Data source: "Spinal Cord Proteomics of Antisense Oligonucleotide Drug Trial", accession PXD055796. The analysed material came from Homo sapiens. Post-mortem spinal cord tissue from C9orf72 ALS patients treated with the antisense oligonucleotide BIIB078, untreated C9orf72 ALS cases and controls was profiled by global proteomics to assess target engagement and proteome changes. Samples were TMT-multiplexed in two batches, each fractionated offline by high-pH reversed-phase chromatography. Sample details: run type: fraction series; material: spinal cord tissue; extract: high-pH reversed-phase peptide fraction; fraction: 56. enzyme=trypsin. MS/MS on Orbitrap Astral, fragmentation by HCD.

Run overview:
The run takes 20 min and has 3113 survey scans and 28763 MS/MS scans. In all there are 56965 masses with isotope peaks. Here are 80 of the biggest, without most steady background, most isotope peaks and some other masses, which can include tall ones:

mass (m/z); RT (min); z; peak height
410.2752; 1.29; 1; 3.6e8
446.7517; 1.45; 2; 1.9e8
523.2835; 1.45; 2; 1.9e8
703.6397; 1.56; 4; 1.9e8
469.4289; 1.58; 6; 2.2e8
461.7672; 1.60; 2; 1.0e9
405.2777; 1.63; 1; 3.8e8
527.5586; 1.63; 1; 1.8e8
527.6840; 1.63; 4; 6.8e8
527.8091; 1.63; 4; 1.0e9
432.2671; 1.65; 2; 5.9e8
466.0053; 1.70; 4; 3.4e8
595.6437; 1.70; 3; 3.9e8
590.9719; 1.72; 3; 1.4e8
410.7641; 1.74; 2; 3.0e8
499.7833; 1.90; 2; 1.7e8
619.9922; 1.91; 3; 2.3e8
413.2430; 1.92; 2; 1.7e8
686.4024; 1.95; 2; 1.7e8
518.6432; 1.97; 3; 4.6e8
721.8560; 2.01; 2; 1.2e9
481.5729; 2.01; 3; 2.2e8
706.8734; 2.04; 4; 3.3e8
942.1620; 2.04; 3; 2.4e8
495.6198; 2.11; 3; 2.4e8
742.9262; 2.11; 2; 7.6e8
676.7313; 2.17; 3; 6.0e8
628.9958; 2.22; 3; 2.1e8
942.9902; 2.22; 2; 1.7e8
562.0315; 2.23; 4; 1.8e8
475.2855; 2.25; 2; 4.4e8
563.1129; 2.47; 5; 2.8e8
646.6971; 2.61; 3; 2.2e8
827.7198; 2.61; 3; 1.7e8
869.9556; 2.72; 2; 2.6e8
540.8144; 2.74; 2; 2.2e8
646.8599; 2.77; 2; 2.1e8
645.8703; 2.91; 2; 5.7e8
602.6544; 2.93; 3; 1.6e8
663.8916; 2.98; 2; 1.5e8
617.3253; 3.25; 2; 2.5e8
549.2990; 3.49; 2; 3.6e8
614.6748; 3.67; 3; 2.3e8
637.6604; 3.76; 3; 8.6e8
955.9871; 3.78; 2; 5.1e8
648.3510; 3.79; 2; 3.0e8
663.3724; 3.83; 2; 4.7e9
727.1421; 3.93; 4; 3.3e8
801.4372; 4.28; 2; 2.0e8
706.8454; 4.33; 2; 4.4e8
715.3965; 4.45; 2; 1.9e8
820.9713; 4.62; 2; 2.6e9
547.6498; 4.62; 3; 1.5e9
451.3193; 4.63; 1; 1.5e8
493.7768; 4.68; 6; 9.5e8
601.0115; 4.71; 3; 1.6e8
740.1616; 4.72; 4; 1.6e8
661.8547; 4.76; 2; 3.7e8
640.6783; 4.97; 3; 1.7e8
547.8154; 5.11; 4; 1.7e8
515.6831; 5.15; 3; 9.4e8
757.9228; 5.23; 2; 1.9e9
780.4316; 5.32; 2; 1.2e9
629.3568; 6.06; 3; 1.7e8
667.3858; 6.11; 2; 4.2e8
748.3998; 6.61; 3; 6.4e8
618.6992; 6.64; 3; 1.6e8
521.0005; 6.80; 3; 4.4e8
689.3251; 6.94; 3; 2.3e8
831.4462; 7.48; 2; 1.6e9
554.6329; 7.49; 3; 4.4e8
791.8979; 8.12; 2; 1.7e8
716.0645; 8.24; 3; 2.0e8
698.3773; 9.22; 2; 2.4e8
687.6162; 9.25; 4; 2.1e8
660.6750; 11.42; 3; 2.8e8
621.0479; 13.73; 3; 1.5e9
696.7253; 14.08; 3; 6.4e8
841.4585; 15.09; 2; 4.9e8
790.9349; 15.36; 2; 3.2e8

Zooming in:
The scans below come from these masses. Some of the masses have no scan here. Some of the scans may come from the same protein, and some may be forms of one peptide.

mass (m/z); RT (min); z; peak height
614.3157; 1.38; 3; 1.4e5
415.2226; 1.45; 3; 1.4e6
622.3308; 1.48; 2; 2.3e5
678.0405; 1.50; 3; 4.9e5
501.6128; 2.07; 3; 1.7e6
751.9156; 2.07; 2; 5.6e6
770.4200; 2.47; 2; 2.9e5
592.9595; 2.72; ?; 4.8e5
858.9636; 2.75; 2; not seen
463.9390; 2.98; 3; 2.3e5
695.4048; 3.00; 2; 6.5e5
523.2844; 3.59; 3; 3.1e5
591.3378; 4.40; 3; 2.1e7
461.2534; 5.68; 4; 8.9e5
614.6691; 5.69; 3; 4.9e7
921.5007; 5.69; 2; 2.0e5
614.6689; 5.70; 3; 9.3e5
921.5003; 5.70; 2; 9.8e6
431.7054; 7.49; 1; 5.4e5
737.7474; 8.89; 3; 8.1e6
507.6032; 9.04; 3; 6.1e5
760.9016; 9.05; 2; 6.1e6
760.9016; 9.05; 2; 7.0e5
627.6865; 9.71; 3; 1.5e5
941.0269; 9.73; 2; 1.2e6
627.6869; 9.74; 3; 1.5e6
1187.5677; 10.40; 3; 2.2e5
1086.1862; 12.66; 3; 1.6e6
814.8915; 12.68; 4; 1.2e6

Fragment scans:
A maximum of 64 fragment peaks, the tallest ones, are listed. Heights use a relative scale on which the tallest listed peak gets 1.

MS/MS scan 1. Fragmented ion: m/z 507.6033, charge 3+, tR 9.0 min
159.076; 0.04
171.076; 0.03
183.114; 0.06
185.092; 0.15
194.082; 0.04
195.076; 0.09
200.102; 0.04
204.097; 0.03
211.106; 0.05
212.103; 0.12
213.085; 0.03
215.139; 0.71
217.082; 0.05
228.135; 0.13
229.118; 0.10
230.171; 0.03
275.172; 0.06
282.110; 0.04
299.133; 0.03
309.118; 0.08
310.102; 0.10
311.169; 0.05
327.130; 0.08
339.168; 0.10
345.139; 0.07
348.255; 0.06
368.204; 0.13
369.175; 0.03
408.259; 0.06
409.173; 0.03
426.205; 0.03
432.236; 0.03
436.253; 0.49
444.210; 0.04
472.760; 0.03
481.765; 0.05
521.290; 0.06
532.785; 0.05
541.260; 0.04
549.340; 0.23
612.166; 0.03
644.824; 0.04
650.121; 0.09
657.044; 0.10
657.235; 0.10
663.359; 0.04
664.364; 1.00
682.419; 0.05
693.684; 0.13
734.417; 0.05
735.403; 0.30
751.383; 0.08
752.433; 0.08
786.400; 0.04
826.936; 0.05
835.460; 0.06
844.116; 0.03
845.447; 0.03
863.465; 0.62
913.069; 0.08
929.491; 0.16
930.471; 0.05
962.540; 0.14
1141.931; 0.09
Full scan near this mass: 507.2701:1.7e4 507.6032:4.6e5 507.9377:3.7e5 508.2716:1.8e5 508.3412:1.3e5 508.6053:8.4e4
Fragment ions:
- y2 +PV, 215.139
- y7, 786.400
- b1 +[TMTpro]-M, 436.253
- b2 +L, 549.340
- b3 +D, 664.364
- b4 +A, 735.403
- b5 +Q, 863.465
- b6 +V, 962.540
- y5-H2O, 541.260
- b5-H2O, 845.447
- a1, 408.259
- int. DP-CO, 185.092
- int. AQ, 200.102
- int. DP, 213.085
- int. TD, 217.082
- int. QV, 228.135
- int. LD, 229.118
- int. QTD-H2O, 327.130
- int. QTD, 345.139
- int. VQTD, 444.210
Plausible peptides:
* [TMTpro]-MLDAQVQTDPV [0.99]
From: Breast carcinoma-amplified sequence 1 (BCAS1, O75363)

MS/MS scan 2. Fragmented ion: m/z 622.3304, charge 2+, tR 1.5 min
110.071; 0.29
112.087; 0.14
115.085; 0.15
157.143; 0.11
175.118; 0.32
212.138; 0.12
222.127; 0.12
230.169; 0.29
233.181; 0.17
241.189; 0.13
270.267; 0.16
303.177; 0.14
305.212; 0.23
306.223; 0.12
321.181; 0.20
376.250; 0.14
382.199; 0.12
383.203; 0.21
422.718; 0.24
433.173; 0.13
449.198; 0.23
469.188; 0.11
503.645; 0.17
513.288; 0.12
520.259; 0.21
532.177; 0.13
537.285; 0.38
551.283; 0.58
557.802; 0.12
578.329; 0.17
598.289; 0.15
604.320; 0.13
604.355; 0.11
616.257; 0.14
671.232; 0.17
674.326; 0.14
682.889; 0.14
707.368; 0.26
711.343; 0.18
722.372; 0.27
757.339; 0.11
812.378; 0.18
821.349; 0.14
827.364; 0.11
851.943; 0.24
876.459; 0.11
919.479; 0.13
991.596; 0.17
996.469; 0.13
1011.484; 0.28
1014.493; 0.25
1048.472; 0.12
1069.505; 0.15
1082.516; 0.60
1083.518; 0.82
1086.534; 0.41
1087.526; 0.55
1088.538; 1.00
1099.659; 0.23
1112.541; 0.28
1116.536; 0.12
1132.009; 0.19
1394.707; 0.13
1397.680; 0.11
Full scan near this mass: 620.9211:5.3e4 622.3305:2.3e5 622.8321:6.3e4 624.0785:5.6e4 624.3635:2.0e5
Fragment ions:
- y1 +R, 175.118
- y5, 537.285
- b1 +[TMTpro]-A, 376.250
- b3 +MA, 578.329
- b4 +E, 707.368
- b5^2+ +H, 422.718
- y4-NH3, 383.203
- y5-NH3, 520.259
- immonium H, 110.071
- immonium R-NH3, 112.087
- tag ion, 305.212
Plausible peptides:
* [TMTpro]-AMAEHAGPR [0.95]
From: Maestro heat-like repeat-containing protein family member 1 (MROH1, Q8NDA8)

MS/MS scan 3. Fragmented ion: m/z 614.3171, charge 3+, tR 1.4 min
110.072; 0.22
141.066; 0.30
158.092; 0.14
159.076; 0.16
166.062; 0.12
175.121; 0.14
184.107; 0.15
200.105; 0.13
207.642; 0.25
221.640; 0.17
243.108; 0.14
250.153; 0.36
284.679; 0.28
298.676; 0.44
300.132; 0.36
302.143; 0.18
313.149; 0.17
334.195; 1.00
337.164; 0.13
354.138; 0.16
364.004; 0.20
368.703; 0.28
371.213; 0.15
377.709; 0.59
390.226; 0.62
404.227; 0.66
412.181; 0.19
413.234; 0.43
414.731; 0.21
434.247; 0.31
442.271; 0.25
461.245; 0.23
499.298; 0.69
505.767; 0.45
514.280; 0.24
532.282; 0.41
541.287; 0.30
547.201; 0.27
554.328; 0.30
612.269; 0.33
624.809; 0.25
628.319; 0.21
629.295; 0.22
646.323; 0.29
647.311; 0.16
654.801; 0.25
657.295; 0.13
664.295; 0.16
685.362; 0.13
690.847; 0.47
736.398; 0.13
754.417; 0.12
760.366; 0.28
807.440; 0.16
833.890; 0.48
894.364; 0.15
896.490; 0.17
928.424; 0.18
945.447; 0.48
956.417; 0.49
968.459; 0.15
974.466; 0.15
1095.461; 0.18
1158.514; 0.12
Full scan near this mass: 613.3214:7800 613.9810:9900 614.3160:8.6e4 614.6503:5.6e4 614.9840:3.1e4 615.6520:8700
Fragment ions:
- y1 +R, 175.121
- y4 +AAS, 404.227
- y5 +G, 461.245
- y6 +A, 532.282
- y7 +N, 646.323
- y8 +N, 760.366
- y10 +NA, 945.447
- b1 +[TMTpro]-H, 442.271
- b1^2+, 221.640
- b2 +G, 499.298
- b2^2+, 250.153
- b3^2+ +P, 298.676
- b4^2+ +A, 334.195
- b5 +S, 754.417
- b5^2+, 377.709
- b6^2+ +A, 413.234
- b7 +A, 896.490
- b8^2+ +N, 505.767
- b9^2+ +A, 541.287
- b12^2+ +NNA, 690.847
- y1-NH3, 158.092
- y7-H2O, 628.319
- y7-NH3, 629.295
- y10-NH3, 928.424
- b5-H2O, 736.398
- b5-H2O^2+, 368.703
- b6-H2O, 807.440
- int. AS-H2O, 141.066
- int. AS, 159.076
- int. NAG, 243.108
- int. GPAS, 313.149
- immonium H, 110.072
Plausible peptides:
* [TMTpro]-HGPASAANANNAGAASR [0.99]
From: V-set and transmembrane domain-containing protein 2B (VSTM2B, A6NLU5)

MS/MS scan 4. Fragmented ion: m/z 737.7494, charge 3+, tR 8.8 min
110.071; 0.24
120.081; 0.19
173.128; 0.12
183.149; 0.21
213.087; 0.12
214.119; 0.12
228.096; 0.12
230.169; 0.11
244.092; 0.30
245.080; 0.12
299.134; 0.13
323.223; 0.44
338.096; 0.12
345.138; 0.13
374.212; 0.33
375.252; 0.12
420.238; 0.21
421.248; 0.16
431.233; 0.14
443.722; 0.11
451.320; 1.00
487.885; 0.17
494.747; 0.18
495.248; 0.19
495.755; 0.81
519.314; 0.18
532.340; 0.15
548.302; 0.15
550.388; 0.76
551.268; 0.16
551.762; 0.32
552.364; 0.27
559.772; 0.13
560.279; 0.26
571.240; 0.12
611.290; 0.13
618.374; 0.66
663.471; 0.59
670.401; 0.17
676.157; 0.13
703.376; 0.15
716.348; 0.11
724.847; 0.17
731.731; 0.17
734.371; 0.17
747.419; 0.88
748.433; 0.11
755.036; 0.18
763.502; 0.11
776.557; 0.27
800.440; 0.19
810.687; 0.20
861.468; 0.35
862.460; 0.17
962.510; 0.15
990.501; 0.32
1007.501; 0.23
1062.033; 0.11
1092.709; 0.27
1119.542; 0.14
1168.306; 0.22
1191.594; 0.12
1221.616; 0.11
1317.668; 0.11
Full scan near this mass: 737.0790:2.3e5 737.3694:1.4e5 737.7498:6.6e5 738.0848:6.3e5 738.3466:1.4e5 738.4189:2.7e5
Fragment ions:
- y1 +K[TMTpro], 451.320
- y2 +V, 550.388
- y3 +I, 663.471
- y4 +I, 776.557
- y8, 1092.709
- b1 +[TMTpro]-D, 420.238
- b2 +V, 519.314
- b3 +V, 618.374
- b4 +E, 747.419
- b5 +N, 861.468
- b6 +E, 990.501
- b7 +E, 1119.542
- a6, 962.510
Plausible peptides:
* [TMTpro]-DVVENEEASASIIVK[TMTpro] [0.99]
From: Dihydropteridine reductase (QDPR, P09417)

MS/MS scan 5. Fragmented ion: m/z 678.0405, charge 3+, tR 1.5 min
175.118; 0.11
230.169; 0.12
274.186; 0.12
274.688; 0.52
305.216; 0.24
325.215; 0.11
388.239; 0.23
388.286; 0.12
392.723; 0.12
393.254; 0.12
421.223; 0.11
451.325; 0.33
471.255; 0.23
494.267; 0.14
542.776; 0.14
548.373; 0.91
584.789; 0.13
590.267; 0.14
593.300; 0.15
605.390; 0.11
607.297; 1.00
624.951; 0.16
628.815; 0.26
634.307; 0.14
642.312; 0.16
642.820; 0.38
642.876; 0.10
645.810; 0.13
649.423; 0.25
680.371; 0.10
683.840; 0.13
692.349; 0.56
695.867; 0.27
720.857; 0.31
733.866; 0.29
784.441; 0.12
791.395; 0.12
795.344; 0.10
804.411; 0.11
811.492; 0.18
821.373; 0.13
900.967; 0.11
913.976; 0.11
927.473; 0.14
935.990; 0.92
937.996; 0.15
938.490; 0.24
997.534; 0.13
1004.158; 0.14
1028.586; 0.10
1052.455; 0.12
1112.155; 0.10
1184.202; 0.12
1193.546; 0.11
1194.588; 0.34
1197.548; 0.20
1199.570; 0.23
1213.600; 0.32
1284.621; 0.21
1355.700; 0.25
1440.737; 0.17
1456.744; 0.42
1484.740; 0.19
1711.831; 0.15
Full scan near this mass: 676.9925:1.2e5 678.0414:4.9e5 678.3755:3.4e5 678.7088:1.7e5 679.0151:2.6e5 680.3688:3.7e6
Fragment ions:
- y1 +K[TMTpro], 451.325
- y2 +P, 548.373
- y2^2+, 274.688
- y3 +T, 649.423
- y3^2+, 325.215
- b4, 784.441
- b4^2+, 392.723
- b7^2+ +GEN, 542.776
- b8 +E, 1213.600
- b8^2+, 607.297
- b9 +A, 1284.621
- b9^2+, 642.820
- b10^2+ +V, 692.349
- b11 +T, 1484.740
- b12^2+ +P, 791.395
- b9-NH3^2+, 634.307
- b10-NH3^2+, 683.840
- b11-H2O^2+, 733.866
- a11, 1456.744
- tag ion, 305.216
Plausible peptides:
* [TMTpro]-HRGEGENEAVTPK[TMTpro] [0.99]
From: Reticulon-1 (RTN1, Q16799)

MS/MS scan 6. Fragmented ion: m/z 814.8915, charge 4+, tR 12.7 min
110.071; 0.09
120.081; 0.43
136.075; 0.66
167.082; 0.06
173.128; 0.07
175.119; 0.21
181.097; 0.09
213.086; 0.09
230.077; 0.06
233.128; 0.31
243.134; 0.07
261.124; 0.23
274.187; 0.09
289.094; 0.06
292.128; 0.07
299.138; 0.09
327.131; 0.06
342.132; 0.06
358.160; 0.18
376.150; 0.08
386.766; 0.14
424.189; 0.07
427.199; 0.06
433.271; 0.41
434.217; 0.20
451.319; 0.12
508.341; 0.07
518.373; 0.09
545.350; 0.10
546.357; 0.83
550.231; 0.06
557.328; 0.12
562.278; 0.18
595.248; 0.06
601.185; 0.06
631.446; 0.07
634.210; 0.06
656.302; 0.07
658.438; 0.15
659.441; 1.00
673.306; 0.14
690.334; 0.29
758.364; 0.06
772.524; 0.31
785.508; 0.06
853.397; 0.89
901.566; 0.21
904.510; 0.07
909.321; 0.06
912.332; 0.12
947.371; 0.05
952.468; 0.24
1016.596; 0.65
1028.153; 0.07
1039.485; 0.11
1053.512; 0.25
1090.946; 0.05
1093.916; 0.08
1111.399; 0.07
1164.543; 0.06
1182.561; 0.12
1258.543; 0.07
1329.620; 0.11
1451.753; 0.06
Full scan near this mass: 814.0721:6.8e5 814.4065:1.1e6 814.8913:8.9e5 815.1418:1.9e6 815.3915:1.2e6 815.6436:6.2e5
Fragment ions:
- y1 +R, 175.119
- y2 +V, 274.187
- y3 +C[Carbamidomethyl], 434.217
- y4 +Q, 562.278
- y5 +Q, 690.334
- y6 +Y, 853.397
- y6^2+, 427.199
- y7 +V, 952.468
- y8 +T, 1053.512
- y9 +E, 1182.561
- y10 +F, 1329.620
- b1 +[TMTpro]-Q, 433.271
- b2 +L, 546.357
- b3 +I, 659.441
- b4 +I, 772.524
- b5 +E, 901.566
- b6 +D, 1016.596
- y5-NH3, 673.306
- y9-H2O, 1164.543
- a3, 631.446
- int. DP, 213.086
- int. ND, 230.077
- int. PY-CO, 233.128
- int. IE, 243.134
- int. PY, 261.124
- int. QC[Carbamidomethyl], 289.094
- int. YQ, 292.128
- int. YY-CO, 299.138
- int. YY, 327.131
- int. EDP, 342.132
- int. IED, 358.160
- int. DPY, 376.150
- int. PYY, 424.189
- int. PYYGN, 595.248
- immonium F, 120.081
- immonium Y, 136.075
Plausible peptides:
* [TMTpro]-QLIIEDPYYGNDSDFETVYQQC[Carbamidomethyl]VR [0.99]
From: Low molecular weight phosphotyrosine protein phosphatase (ACP1, P24666)

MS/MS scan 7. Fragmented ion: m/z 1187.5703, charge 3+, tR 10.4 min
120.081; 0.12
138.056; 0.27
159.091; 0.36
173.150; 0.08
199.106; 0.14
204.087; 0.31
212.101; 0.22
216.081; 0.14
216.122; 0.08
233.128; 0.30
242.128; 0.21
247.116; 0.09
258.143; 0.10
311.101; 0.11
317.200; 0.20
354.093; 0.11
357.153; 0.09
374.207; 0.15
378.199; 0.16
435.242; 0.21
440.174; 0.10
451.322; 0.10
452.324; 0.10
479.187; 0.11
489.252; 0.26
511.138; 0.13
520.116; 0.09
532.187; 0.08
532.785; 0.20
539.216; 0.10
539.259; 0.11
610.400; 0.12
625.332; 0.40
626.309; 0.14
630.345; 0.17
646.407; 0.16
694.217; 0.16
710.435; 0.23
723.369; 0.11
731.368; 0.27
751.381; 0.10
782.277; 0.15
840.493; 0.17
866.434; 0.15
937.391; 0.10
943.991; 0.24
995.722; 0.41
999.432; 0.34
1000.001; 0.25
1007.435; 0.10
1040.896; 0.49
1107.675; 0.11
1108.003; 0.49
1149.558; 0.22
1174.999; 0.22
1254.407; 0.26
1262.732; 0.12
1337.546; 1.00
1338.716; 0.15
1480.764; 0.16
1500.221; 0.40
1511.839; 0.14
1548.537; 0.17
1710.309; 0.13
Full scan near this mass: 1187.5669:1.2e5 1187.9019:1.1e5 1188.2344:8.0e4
Fragment ions:
- y1 +K[TMTpro], 451.322
- y4 +TSA, 710.435
- immonium W, 159.091
Plausible peptides:
* [TMTpro]-QVTTEEAQTWC[Carbamidomethyl]MENGDYPYLETSAK[TMTpro] picked at isotope +1 [0.50]
* [TMTpro]-PSPGPGGGLTFTC[Carbamidomethyl]HC[Carbamidomethyl]AQPFWGPRC[Carbamidomethyl]ERVAR picked at isotope +1 [0.10]
* [TMTpro]-QVTTEEAQTWC[Carbamidomethyl]MEN[Deamidated]GDYPYLETSAK[TMTpro] [0.05]
From: Ras-related protein Rab-9B (RAB9B, Q9NP90), if the peptide is right

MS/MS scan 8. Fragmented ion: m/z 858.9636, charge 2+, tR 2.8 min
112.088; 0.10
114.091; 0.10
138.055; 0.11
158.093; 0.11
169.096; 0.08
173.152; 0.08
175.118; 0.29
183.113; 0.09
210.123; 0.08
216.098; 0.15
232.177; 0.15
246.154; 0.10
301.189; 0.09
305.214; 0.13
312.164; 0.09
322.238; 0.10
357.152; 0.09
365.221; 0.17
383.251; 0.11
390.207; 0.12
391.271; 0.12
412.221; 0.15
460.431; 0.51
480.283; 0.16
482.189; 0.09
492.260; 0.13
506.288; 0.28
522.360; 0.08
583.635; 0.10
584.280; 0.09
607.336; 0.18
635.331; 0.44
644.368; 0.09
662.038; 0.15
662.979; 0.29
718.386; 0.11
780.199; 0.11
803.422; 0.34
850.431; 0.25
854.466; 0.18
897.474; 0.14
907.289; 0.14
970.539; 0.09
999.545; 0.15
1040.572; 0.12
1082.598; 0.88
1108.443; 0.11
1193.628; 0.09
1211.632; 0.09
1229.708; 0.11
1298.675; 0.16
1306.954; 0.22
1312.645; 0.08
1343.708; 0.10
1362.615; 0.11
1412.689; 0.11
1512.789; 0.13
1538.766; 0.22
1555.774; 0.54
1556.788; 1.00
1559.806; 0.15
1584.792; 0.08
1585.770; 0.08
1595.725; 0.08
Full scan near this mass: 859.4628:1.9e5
Fragment ions:
- y1 +R, 175.118
- y3 +QS, 390.207
- y6 +SQL, 718.386
- y10, 1082.598
- y11 +E, 1211.632
- y12 +S, 1298.675
- b2 +[TMTpro]-NS, 506.288
- b3 +E, 635.331
- b5 +PA, 803.422
- b7 +PV, 999.545
- y1-NH3, 158.093
- y8-NH3, 897.474
- y11-H2O, 1193.628
- a3, 607.336
- int. PAPV, 365.221
- int. PVSQ, 412.221
- immonium R-NH3, 112.088
- tag ion, 305.214
Plausible peptides:
* [TMTpro]-NSEPAPVSQLQSR [0.99]
From: Septin-9 (SEPTIN9, Q9UHD8)

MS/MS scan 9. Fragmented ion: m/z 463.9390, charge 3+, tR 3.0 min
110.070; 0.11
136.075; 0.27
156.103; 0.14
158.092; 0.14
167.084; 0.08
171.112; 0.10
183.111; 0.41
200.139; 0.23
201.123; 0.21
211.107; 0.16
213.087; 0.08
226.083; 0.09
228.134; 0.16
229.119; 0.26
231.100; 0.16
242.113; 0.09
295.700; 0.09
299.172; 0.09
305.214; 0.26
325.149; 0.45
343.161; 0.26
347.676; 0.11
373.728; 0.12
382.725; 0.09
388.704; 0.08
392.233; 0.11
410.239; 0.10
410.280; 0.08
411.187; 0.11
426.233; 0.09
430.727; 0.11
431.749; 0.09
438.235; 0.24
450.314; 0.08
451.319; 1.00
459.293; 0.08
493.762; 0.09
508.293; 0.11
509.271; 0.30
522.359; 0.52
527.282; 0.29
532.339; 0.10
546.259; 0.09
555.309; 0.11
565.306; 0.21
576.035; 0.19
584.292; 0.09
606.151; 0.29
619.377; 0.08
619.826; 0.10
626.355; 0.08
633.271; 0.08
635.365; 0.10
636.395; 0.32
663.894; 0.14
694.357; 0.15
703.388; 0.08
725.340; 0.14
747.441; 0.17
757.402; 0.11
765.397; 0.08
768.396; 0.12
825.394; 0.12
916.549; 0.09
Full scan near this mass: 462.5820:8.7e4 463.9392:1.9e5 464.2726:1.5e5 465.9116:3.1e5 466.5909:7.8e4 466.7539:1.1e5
Fragment ions:
- y1 +K[TMTpro], 451.319
- y2 +A, 522.359
- y3 +N, 636.395
- y4^2+ +Q, 382.725
- b2 +EV, 229.119
- b3 +N, 343.161
- b5 +LA, 527.282
- b6 +V, 626.355
- y3-NH3, 619.377
- y4-NH3, 747.441
- b2-H2O, 211.107
- b3-H2O, 325.149
- b4-H2O, 438.235
- b5-H2O, 509.271
- a2, 201.123
- int. AV, 171.112
- int. NL-CO, 200.139
- int. NL, 228.134
- int. NLA, 299.172
- tag ion, 305.214
Plausible peptides:
* EVNLAVQNAK[TMTpro] [0.99]
From: 4-trimethylaminobutyraldehyde dehydrogenase (ALDH9A1, P49189)

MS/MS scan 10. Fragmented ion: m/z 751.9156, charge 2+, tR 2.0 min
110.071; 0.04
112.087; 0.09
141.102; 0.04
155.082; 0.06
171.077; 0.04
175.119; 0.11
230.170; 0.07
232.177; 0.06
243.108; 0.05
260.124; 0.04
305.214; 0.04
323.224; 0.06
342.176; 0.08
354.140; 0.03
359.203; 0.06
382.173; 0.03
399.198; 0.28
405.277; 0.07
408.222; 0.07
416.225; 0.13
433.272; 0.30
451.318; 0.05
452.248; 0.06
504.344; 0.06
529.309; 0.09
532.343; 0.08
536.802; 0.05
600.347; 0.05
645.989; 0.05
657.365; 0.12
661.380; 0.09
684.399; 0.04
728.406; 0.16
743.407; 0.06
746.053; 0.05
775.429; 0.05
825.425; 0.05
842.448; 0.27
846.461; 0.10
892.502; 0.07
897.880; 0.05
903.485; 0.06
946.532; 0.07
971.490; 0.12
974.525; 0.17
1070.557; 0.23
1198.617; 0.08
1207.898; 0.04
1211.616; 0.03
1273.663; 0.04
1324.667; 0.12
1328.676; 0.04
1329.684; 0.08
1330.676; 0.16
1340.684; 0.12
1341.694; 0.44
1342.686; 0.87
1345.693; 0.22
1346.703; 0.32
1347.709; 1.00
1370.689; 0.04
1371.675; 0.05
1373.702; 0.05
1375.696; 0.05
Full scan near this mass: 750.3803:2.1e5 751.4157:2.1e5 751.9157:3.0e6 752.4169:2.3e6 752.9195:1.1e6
Fragment ions:
- y1 +R, 175.119
- y3 +PS, 359.203
- y4 +G, 416.225
- y5 +I, 529.309
- y6 +A, 600.347
- y7 +G, 657.365
- y8 +A, 728.406
- y9 +N, 842.448
- y10 +E, 971.490
- y11 +V, 1070.557
- b1 +[TMTpro]-Q, 433.272
- b2 +V, 532.343
- b3 +E, 661.380
- b4 +N, 775.429
- b5 +A, 846.461
- b6 +G, 903.485
- b7 +A, 974.525
- y3-NH3, 342.176
- y4-NH3, 399.198
- y9-NH3, 825.425
- a1, 405.277
- a2, 504.344
- a7, 946.532
- precursor-NH3^2+, 743.407
- int. NAG, 243.108
- immonium R-NH3, 112.087
- tag ion, 305.214
Plausible peptides:
* [TMTpro]-QVENAGAIGPSR [0.99]
From: Septin-9 (SEPTIN9, Q9UHD8)

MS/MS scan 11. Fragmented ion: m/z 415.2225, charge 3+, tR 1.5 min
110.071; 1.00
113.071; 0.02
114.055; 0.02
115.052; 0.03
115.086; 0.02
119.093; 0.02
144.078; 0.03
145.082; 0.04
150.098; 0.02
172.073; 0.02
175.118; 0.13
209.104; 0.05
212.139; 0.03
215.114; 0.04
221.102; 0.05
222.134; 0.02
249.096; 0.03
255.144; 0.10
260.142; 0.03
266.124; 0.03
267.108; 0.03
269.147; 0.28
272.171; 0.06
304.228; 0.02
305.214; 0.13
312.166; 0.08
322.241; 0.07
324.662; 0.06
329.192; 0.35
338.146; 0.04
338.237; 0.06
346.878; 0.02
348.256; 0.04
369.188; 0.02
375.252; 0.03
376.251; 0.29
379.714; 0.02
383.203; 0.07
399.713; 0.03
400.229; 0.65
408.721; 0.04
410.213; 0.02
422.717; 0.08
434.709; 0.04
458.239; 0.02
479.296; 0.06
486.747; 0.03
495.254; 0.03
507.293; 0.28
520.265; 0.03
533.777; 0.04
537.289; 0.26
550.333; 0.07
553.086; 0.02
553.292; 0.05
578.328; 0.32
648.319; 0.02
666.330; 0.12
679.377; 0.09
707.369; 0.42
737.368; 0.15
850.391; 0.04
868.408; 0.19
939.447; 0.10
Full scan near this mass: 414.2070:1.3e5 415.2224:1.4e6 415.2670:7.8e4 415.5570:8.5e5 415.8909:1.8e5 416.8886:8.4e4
Same neutral mass as scan 2, at another charge and at about the same time. Shared peaks include that scan's b1, b3, b4, b5^2+, y1 and y5.
Fragment ions:
- y1 +R, 175.118
- y2 +P, 272.171
- y3 +G, 329.192
- y4 +A, 400.229
- y5 +H, 537.289
- y5^2+, 269.147
- y6 +E, 666.330
- y7 +A, 737.368
- y7^2+, 369.188
- y8 +M, 868.408
- y8^2+, 434.709
- b1 +[TMTpro]-A, 376.251
- b2 +M, 507.293
- b3 +A, 578.328
- b4 +E, 707.369
- b5^2+ +H, 422.717
- b6^2+ +A, 458.239
- b7^2+ +G, 486.747
- y2-NH3, 255.144
- y3-NH3, 312.166
- y4-NH3, 383.203
- y5-NH3, 520.265
- y6-H2O, 648.319
- y6-H2O^2+, 324.662
- y8-H2O, 850.391
- a1, 348.256
- a2, 479.296
- a3, 550.333
- a4, 679.377
- int. HA, 209.104
- int. EH-H2O, 249.096
- int. HAG, 266.124
- int. EH, 267.108
- int. AEH, 338.146
- immonium H, 110.071
- tag ion, 305.214
Plausible peptides:
* [TMTpro]-AMAEHAGPR [0.99]
From: Maestro heat-like repeat-containing protein family member 1 (MROH1, Q8NDA8)

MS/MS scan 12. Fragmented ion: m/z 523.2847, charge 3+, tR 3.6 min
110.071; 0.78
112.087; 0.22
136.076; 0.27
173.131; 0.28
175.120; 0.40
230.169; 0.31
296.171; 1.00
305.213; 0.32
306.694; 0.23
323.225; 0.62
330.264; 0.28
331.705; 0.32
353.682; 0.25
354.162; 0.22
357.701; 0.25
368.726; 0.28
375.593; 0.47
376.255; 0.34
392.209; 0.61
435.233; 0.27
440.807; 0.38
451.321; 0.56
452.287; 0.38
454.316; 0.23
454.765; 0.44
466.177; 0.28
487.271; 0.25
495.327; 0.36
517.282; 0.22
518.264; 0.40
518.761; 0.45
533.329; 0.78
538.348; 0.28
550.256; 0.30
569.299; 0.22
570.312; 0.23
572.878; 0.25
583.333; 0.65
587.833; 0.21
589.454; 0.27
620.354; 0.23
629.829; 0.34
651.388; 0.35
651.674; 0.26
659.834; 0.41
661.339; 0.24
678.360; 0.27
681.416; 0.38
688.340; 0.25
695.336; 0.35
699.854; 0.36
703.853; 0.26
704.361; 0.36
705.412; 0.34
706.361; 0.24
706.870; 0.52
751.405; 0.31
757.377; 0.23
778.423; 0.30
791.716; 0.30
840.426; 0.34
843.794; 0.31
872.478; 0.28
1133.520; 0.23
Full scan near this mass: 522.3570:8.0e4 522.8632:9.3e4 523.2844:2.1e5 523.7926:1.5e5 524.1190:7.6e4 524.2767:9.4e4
Fragment ions:
- y1 +R, 175.120
- y3 +YP, 435.233
- y4^2+ +R, 296.171
- y5 +D, 706.361
- y5^2+, 353.682
- y8^2+ +SIE, 518.264
- b2 +[TMTpro]-ID, 533.329
- b3 +S, 620.354
- y5-H2O, 688.340
- y9-NH3, 1133.520
- precursor-H2O^3+, 517.282
- immonium R-NH3, 112.087
- immonium Y, 136.076
- tag ion, 305.213
- y8^2+ M+1, 518.761
Plausible peptides:
* [TMTpro]-IDSIEDRYPR [0.99]
From: FAS-associated death domain protein (FADD, Q13158)

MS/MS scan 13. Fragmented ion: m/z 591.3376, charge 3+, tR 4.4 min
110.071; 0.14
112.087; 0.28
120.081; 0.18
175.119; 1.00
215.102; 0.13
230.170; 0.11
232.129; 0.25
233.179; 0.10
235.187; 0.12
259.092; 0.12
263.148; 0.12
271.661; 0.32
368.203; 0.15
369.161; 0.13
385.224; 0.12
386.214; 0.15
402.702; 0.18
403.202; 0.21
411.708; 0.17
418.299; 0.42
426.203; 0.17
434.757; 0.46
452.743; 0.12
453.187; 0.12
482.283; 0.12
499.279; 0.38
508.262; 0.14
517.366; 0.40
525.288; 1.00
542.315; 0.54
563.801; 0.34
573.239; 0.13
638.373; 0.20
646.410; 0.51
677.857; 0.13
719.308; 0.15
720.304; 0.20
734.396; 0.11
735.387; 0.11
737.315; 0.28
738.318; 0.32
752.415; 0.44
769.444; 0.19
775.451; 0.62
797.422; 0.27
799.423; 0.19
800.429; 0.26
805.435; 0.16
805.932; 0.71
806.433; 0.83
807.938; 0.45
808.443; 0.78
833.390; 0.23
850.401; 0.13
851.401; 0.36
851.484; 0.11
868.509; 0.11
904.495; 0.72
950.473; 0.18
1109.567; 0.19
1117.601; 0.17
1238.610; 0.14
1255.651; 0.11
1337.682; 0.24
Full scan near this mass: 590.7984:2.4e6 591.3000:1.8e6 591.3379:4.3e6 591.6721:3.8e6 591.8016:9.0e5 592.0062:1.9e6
Fragment ions:
- y1 +R, 175.119
- y4 +PNR, 542.315
- y4^2+, 271.661
- y6 +NI, 769.444
- y6^2+, 385.224
- y7 +V, 868.509
- y7^2+, 434.757
- y8^2+ +E, 499.279
- y9^2+ +E, 563.801
- y11^2+ +VE, 677.857
- b1 +[TMTpro]-L, 418.299
- b2 +V, 517.366
- b3 +E, 646.410
- b4 +E, 775.451
- b5 +E, 904.495
- b7 +VN, 1117.601
- y4-NH3, 525.288
- y4-NH3^2+, 263.148
- y5-NH3, 638.373
- y6-NH3, 752.415
- y7-NH3, 851.484
- y9-NH3, 1109.567
- y10-NH3, 1238.610
- y11-NH3, 1337.682
- int. EE, 259.092
- int. PNR, 368.203
- immonium R-NH3, 112.087
Plausible peptides:
* [TMTpro]-LVEEEVNIPNRR [0.99]
From: Methionine adenosyltransferase 2 subunit beta (MAT2B, Q9NZL9)

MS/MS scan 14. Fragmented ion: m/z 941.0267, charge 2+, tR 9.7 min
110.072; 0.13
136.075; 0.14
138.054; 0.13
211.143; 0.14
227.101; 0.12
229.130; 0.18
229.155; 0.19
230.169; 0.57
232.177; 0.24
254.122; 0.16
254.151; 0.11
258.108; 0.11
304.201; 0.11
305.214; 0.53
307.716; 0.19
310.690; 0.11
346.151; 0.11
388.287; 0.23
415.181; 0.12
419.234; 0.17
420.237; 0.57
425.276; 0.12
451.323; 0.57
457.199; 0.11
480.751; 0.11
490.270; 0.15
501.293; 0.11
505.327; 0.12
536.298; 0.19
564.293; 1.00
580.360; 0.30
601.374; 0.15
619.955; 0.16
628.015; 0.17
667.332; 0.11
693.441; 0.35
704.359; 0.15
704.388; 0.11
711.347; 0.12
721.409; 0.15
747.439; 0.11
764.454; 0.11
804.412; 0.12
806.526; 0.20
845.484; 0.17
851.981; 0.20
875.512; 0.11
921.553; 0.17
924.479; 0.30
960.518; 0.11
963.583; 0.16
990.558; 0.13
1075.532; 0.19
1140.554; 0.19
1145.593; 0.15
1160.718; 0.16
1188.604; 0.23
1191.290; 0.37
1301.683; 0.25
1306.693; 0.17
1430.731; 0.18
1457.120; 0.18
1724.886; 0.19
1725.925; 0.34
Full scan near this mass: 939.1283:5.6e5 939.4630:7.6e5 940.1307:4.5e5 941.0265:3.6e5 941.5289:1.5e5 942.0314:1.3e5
Fragment ions:
- y1 +K[TMTpro], 451.323
- y2 +E, 580.360
- y3 +L, 693.441
- y4 +L, 806.526
- y5 +D, 921.553
- b1 +[TMTpro]-D, 420.237
- b3 +GS, 564.293
- b8, 1075.532
- b9 +L, 1188.604
- b10 +L, 1301.683
- b11 +E, 1430.731
- a3, 536.298
- int. IADD, 415.181
- tag ion, 305.214
Plausible peptides:
* [TMTpro]-DGSPIADDLLEK[TMTpro] [0.99]
From: Neurolysin, mitochondrial (NLN, Q9BYT8)

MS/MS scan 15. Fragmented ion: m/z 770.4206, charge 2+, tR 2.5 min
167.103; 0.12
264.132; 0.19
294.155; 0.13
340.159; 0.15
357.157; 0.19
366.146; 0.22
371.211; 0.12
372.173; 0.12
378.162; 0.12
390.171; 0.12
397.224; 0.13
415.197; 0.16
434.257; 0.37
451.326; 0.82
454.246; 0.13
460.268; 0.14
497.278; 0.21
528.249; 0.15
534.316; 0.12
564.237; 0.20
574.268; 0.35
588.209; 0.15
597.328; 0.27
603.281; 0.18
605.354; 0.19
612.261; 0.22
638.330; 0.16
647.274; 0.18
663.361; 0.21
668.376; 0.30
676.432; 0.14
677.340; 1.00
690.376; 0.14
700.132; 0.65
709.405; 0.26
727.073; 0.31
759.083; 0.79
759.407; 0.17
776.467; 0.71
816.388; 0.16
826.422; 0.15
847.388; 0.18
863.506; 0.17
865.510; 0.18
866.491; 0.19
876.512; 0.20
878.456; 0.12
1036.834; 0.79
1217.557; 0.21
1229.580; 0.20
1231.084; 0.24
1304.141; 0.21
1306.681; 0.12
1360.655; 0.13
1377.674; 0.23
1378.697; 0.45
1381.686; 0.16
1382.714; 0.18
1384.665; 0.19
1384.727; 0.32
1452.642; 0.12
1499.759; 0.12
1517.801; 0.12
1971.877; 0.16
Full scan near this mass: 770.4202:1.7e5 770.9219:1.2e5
Fragment ions:
- y1 +K[TMTpro], 451.326
- y4 +PPM, 776.467
- y5 +S, 863.506
- b1 +[TMTpro]-E, 434.257
- b3 +QD, 677.340
- a2, 534.316
Plausible peptides:
* [TMTpro]-EQDSPPMK[TMTpro] [0.95]
From: Reticulon-1 (RTN1, Q16799)

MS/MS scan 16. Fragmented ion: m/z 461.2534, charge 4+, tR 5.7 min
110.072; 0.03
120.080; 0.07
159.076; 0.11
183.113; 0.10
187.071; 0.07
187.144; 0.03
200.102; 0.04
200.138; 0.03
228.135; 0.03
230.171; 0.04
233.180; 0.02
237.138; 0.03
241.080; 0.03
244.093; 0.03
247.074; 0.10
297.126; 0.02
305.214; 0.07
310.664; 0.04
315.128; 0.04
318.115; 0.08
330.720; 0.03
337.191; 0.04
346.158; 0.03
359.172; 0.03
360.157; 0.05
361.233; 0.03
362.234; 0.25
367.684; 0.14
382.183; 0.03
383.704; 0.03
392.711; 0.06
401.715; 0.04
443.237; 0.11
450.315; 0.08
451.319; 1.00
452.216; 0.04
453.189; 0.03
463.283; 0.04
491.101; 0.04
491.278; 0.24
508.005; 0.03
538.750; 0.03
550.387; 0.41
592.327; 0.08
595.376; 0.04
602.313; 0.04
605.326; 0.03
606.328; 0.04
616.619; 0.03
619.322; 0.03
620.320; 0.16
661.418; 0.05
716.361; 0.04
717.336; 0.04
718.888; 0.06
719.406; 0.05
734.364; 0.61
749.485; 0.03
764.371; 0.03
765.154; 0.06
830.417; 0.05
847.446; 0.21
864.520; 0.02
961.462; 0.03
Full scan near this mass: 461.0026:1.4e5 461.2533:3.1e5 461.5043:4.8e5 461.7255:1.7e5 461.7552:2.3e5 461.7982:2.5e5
Fragment ions:
- y1 +K[TMTpro], 451.319
- y2 +V, 550.387
- y4 +AQ, 749.485
- b1 +[TMTpro]-G, 362.234
- b2 +E, 491.278
- b3 +E, 620.320
- b4 +N, 734.364
- b5 +L, 847.446
- y3-NH3, 661.418
- b3-H2O, 602.313
- b4-NH3, 717.336
- b5-NH3, 830.417
- b6-NH3, 961.462
- a2, 463.283
- a3, 592.327
- int. DA-CO, 159.076
- int. DA, 187.071
- int. AQ, 200.102
- int. NL-CO, 200.138
- int. NL, 228.135
- int. EN, 244.093
- int. MD, 247.074
- int. DAQ, 315.128
- int. NLM, 359.172
- int. LMD, 360.157
- tag ion, 305.214
Plausible peptides:
* [TMTpro]-GEENLMDAQVK[TMTpro] [0.99]
From: T-complex protein 1 subunit theta (CCT8, P50990)

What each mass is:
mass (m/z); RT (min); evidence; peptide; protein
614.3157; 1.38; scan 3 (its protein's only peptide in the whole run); [TMTpro]-HGPASAANANNAGAASR; VSTM2B (rests on one peptide)
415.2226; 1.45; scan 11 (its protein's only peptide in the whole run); [TMTpro]-AMAEHAGPR; MROH1 (rests on one peptide)
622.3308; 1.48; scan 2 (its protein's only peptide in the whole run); [TMTpro]-AMAEHAGPR; MROH1 (rests on one peptide)
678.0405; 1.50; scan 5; [TMTpro]-HRGEGENEAVTPK[TMTpro]; RTN1
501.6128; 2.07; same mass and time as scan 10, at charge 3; [TMTpro]-QVENAGAIGPSR; SEPTIN9
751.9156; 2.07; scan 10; [TMTpro]-QVENAGAIGPSR; SEPTIN9
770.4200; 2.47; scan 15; [TMTpro]-EQDSPPMK[TMTpro]; RTN1
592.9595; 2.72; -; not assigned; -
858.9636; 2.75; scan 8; [TMTpro]-NSEPAPVSQLQSR; SEPTIN9
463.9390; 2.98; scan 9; EVNLAVQNAK[TMTpro]; ALDH9A1
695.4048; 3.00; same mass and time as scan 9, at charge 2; EVNLAVQNAK[TMTpro]; ALDH9A1
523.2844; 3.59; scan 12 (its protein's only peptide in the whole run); [TMTpro]-IDSIEDRYPR; FADD (rests on one peptide)
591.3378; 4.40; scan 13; [TMTpro]-LVEEEVNIPNRR; MAT2B
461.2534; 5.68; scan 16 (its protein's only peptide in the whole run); [TMTpro]-GEENLMDAQVK[TMTpro]; CCT8 (rests on one peptide)
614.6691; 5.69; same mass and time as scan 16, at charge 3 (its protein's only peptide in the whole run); [TMTpro]-GEENLMDAQVK[TMTpro]; CCT8 (rests on one peptide)
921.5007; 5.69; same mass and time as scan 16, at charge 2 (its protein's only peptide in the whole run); [TMTpro]-GEENLMDAQVK[TMTpro]; CCT8 (rests on one peptide)
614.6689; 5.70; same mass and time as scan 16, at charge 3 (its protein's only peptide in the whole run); [TMTpro]-GEENLMDAQVK[TMTpro]; CCT8 (rests on one peptide)
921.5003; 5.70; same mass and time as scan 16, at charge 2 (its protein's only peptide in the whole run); [TMTpro]-GEENLMDAQVK[TMTpro]; CCT8 (rests on one peptide)
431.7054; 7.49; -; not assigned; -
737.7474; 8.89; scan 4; [TMTpro]-DVVENEEASASIIVK[TMTpro]; QDPR
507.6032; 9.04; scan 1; [TMTpro]-MLDAQVQTDPV; BCAS1
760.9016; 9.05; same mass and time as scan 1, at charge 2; [TMTpro]-MLDAQVQTDPV; BCAS1
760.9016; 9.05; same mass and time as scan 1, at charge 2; [TMTpro]-MLDAQVQTDPV; BCAS1
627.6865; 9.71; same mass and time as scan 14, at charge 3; [TMTpro]-DGSPIADDLLEK[TMTpro]; NLN
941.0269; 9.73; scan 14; [TMTpro]-DGSPIADDLLEK[TMTpro]; NLN
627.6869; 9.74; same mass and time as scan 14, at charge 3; [TMTpro]-DGSPIADDLLEK[TMTpro]; NLN
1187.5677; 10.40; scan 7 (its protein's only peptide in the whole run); [TMTpro]-QVTTEEAQTWC[Carbamidomethyl]MENGDYPYLETSAK[TMTpro] picked at isotope +1 (uncertain); RAB9B, if the peptide is right (rests on one peptide)
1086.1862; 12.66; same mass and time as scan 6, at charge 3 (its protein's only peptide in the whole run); [TMTpro]-QLIIEDPYYGNDSDFETVYQQC[Carbamidomethyl]VR; ACP1 (rests on one peptide)
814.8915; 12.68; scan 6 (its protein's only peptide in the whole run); [TMTpro]-QLIIEDPYYGNDSDFETVYQQC[Carbamidomethyl]VR; ACP1 (rests on one peptide)

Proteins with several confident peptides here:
- Scans 5 and 15: 2 peptides of Reticulon-1 (RTN1, Q16799). These scans cover residues 24-36 and 484-491 of its 776 residues.
- Scans 8 and 10: 2 peptides of Septin-9 (SEPTIN9, Q9UHD8). These scans cover residues 118-129 and 210-222 of its 586 residues.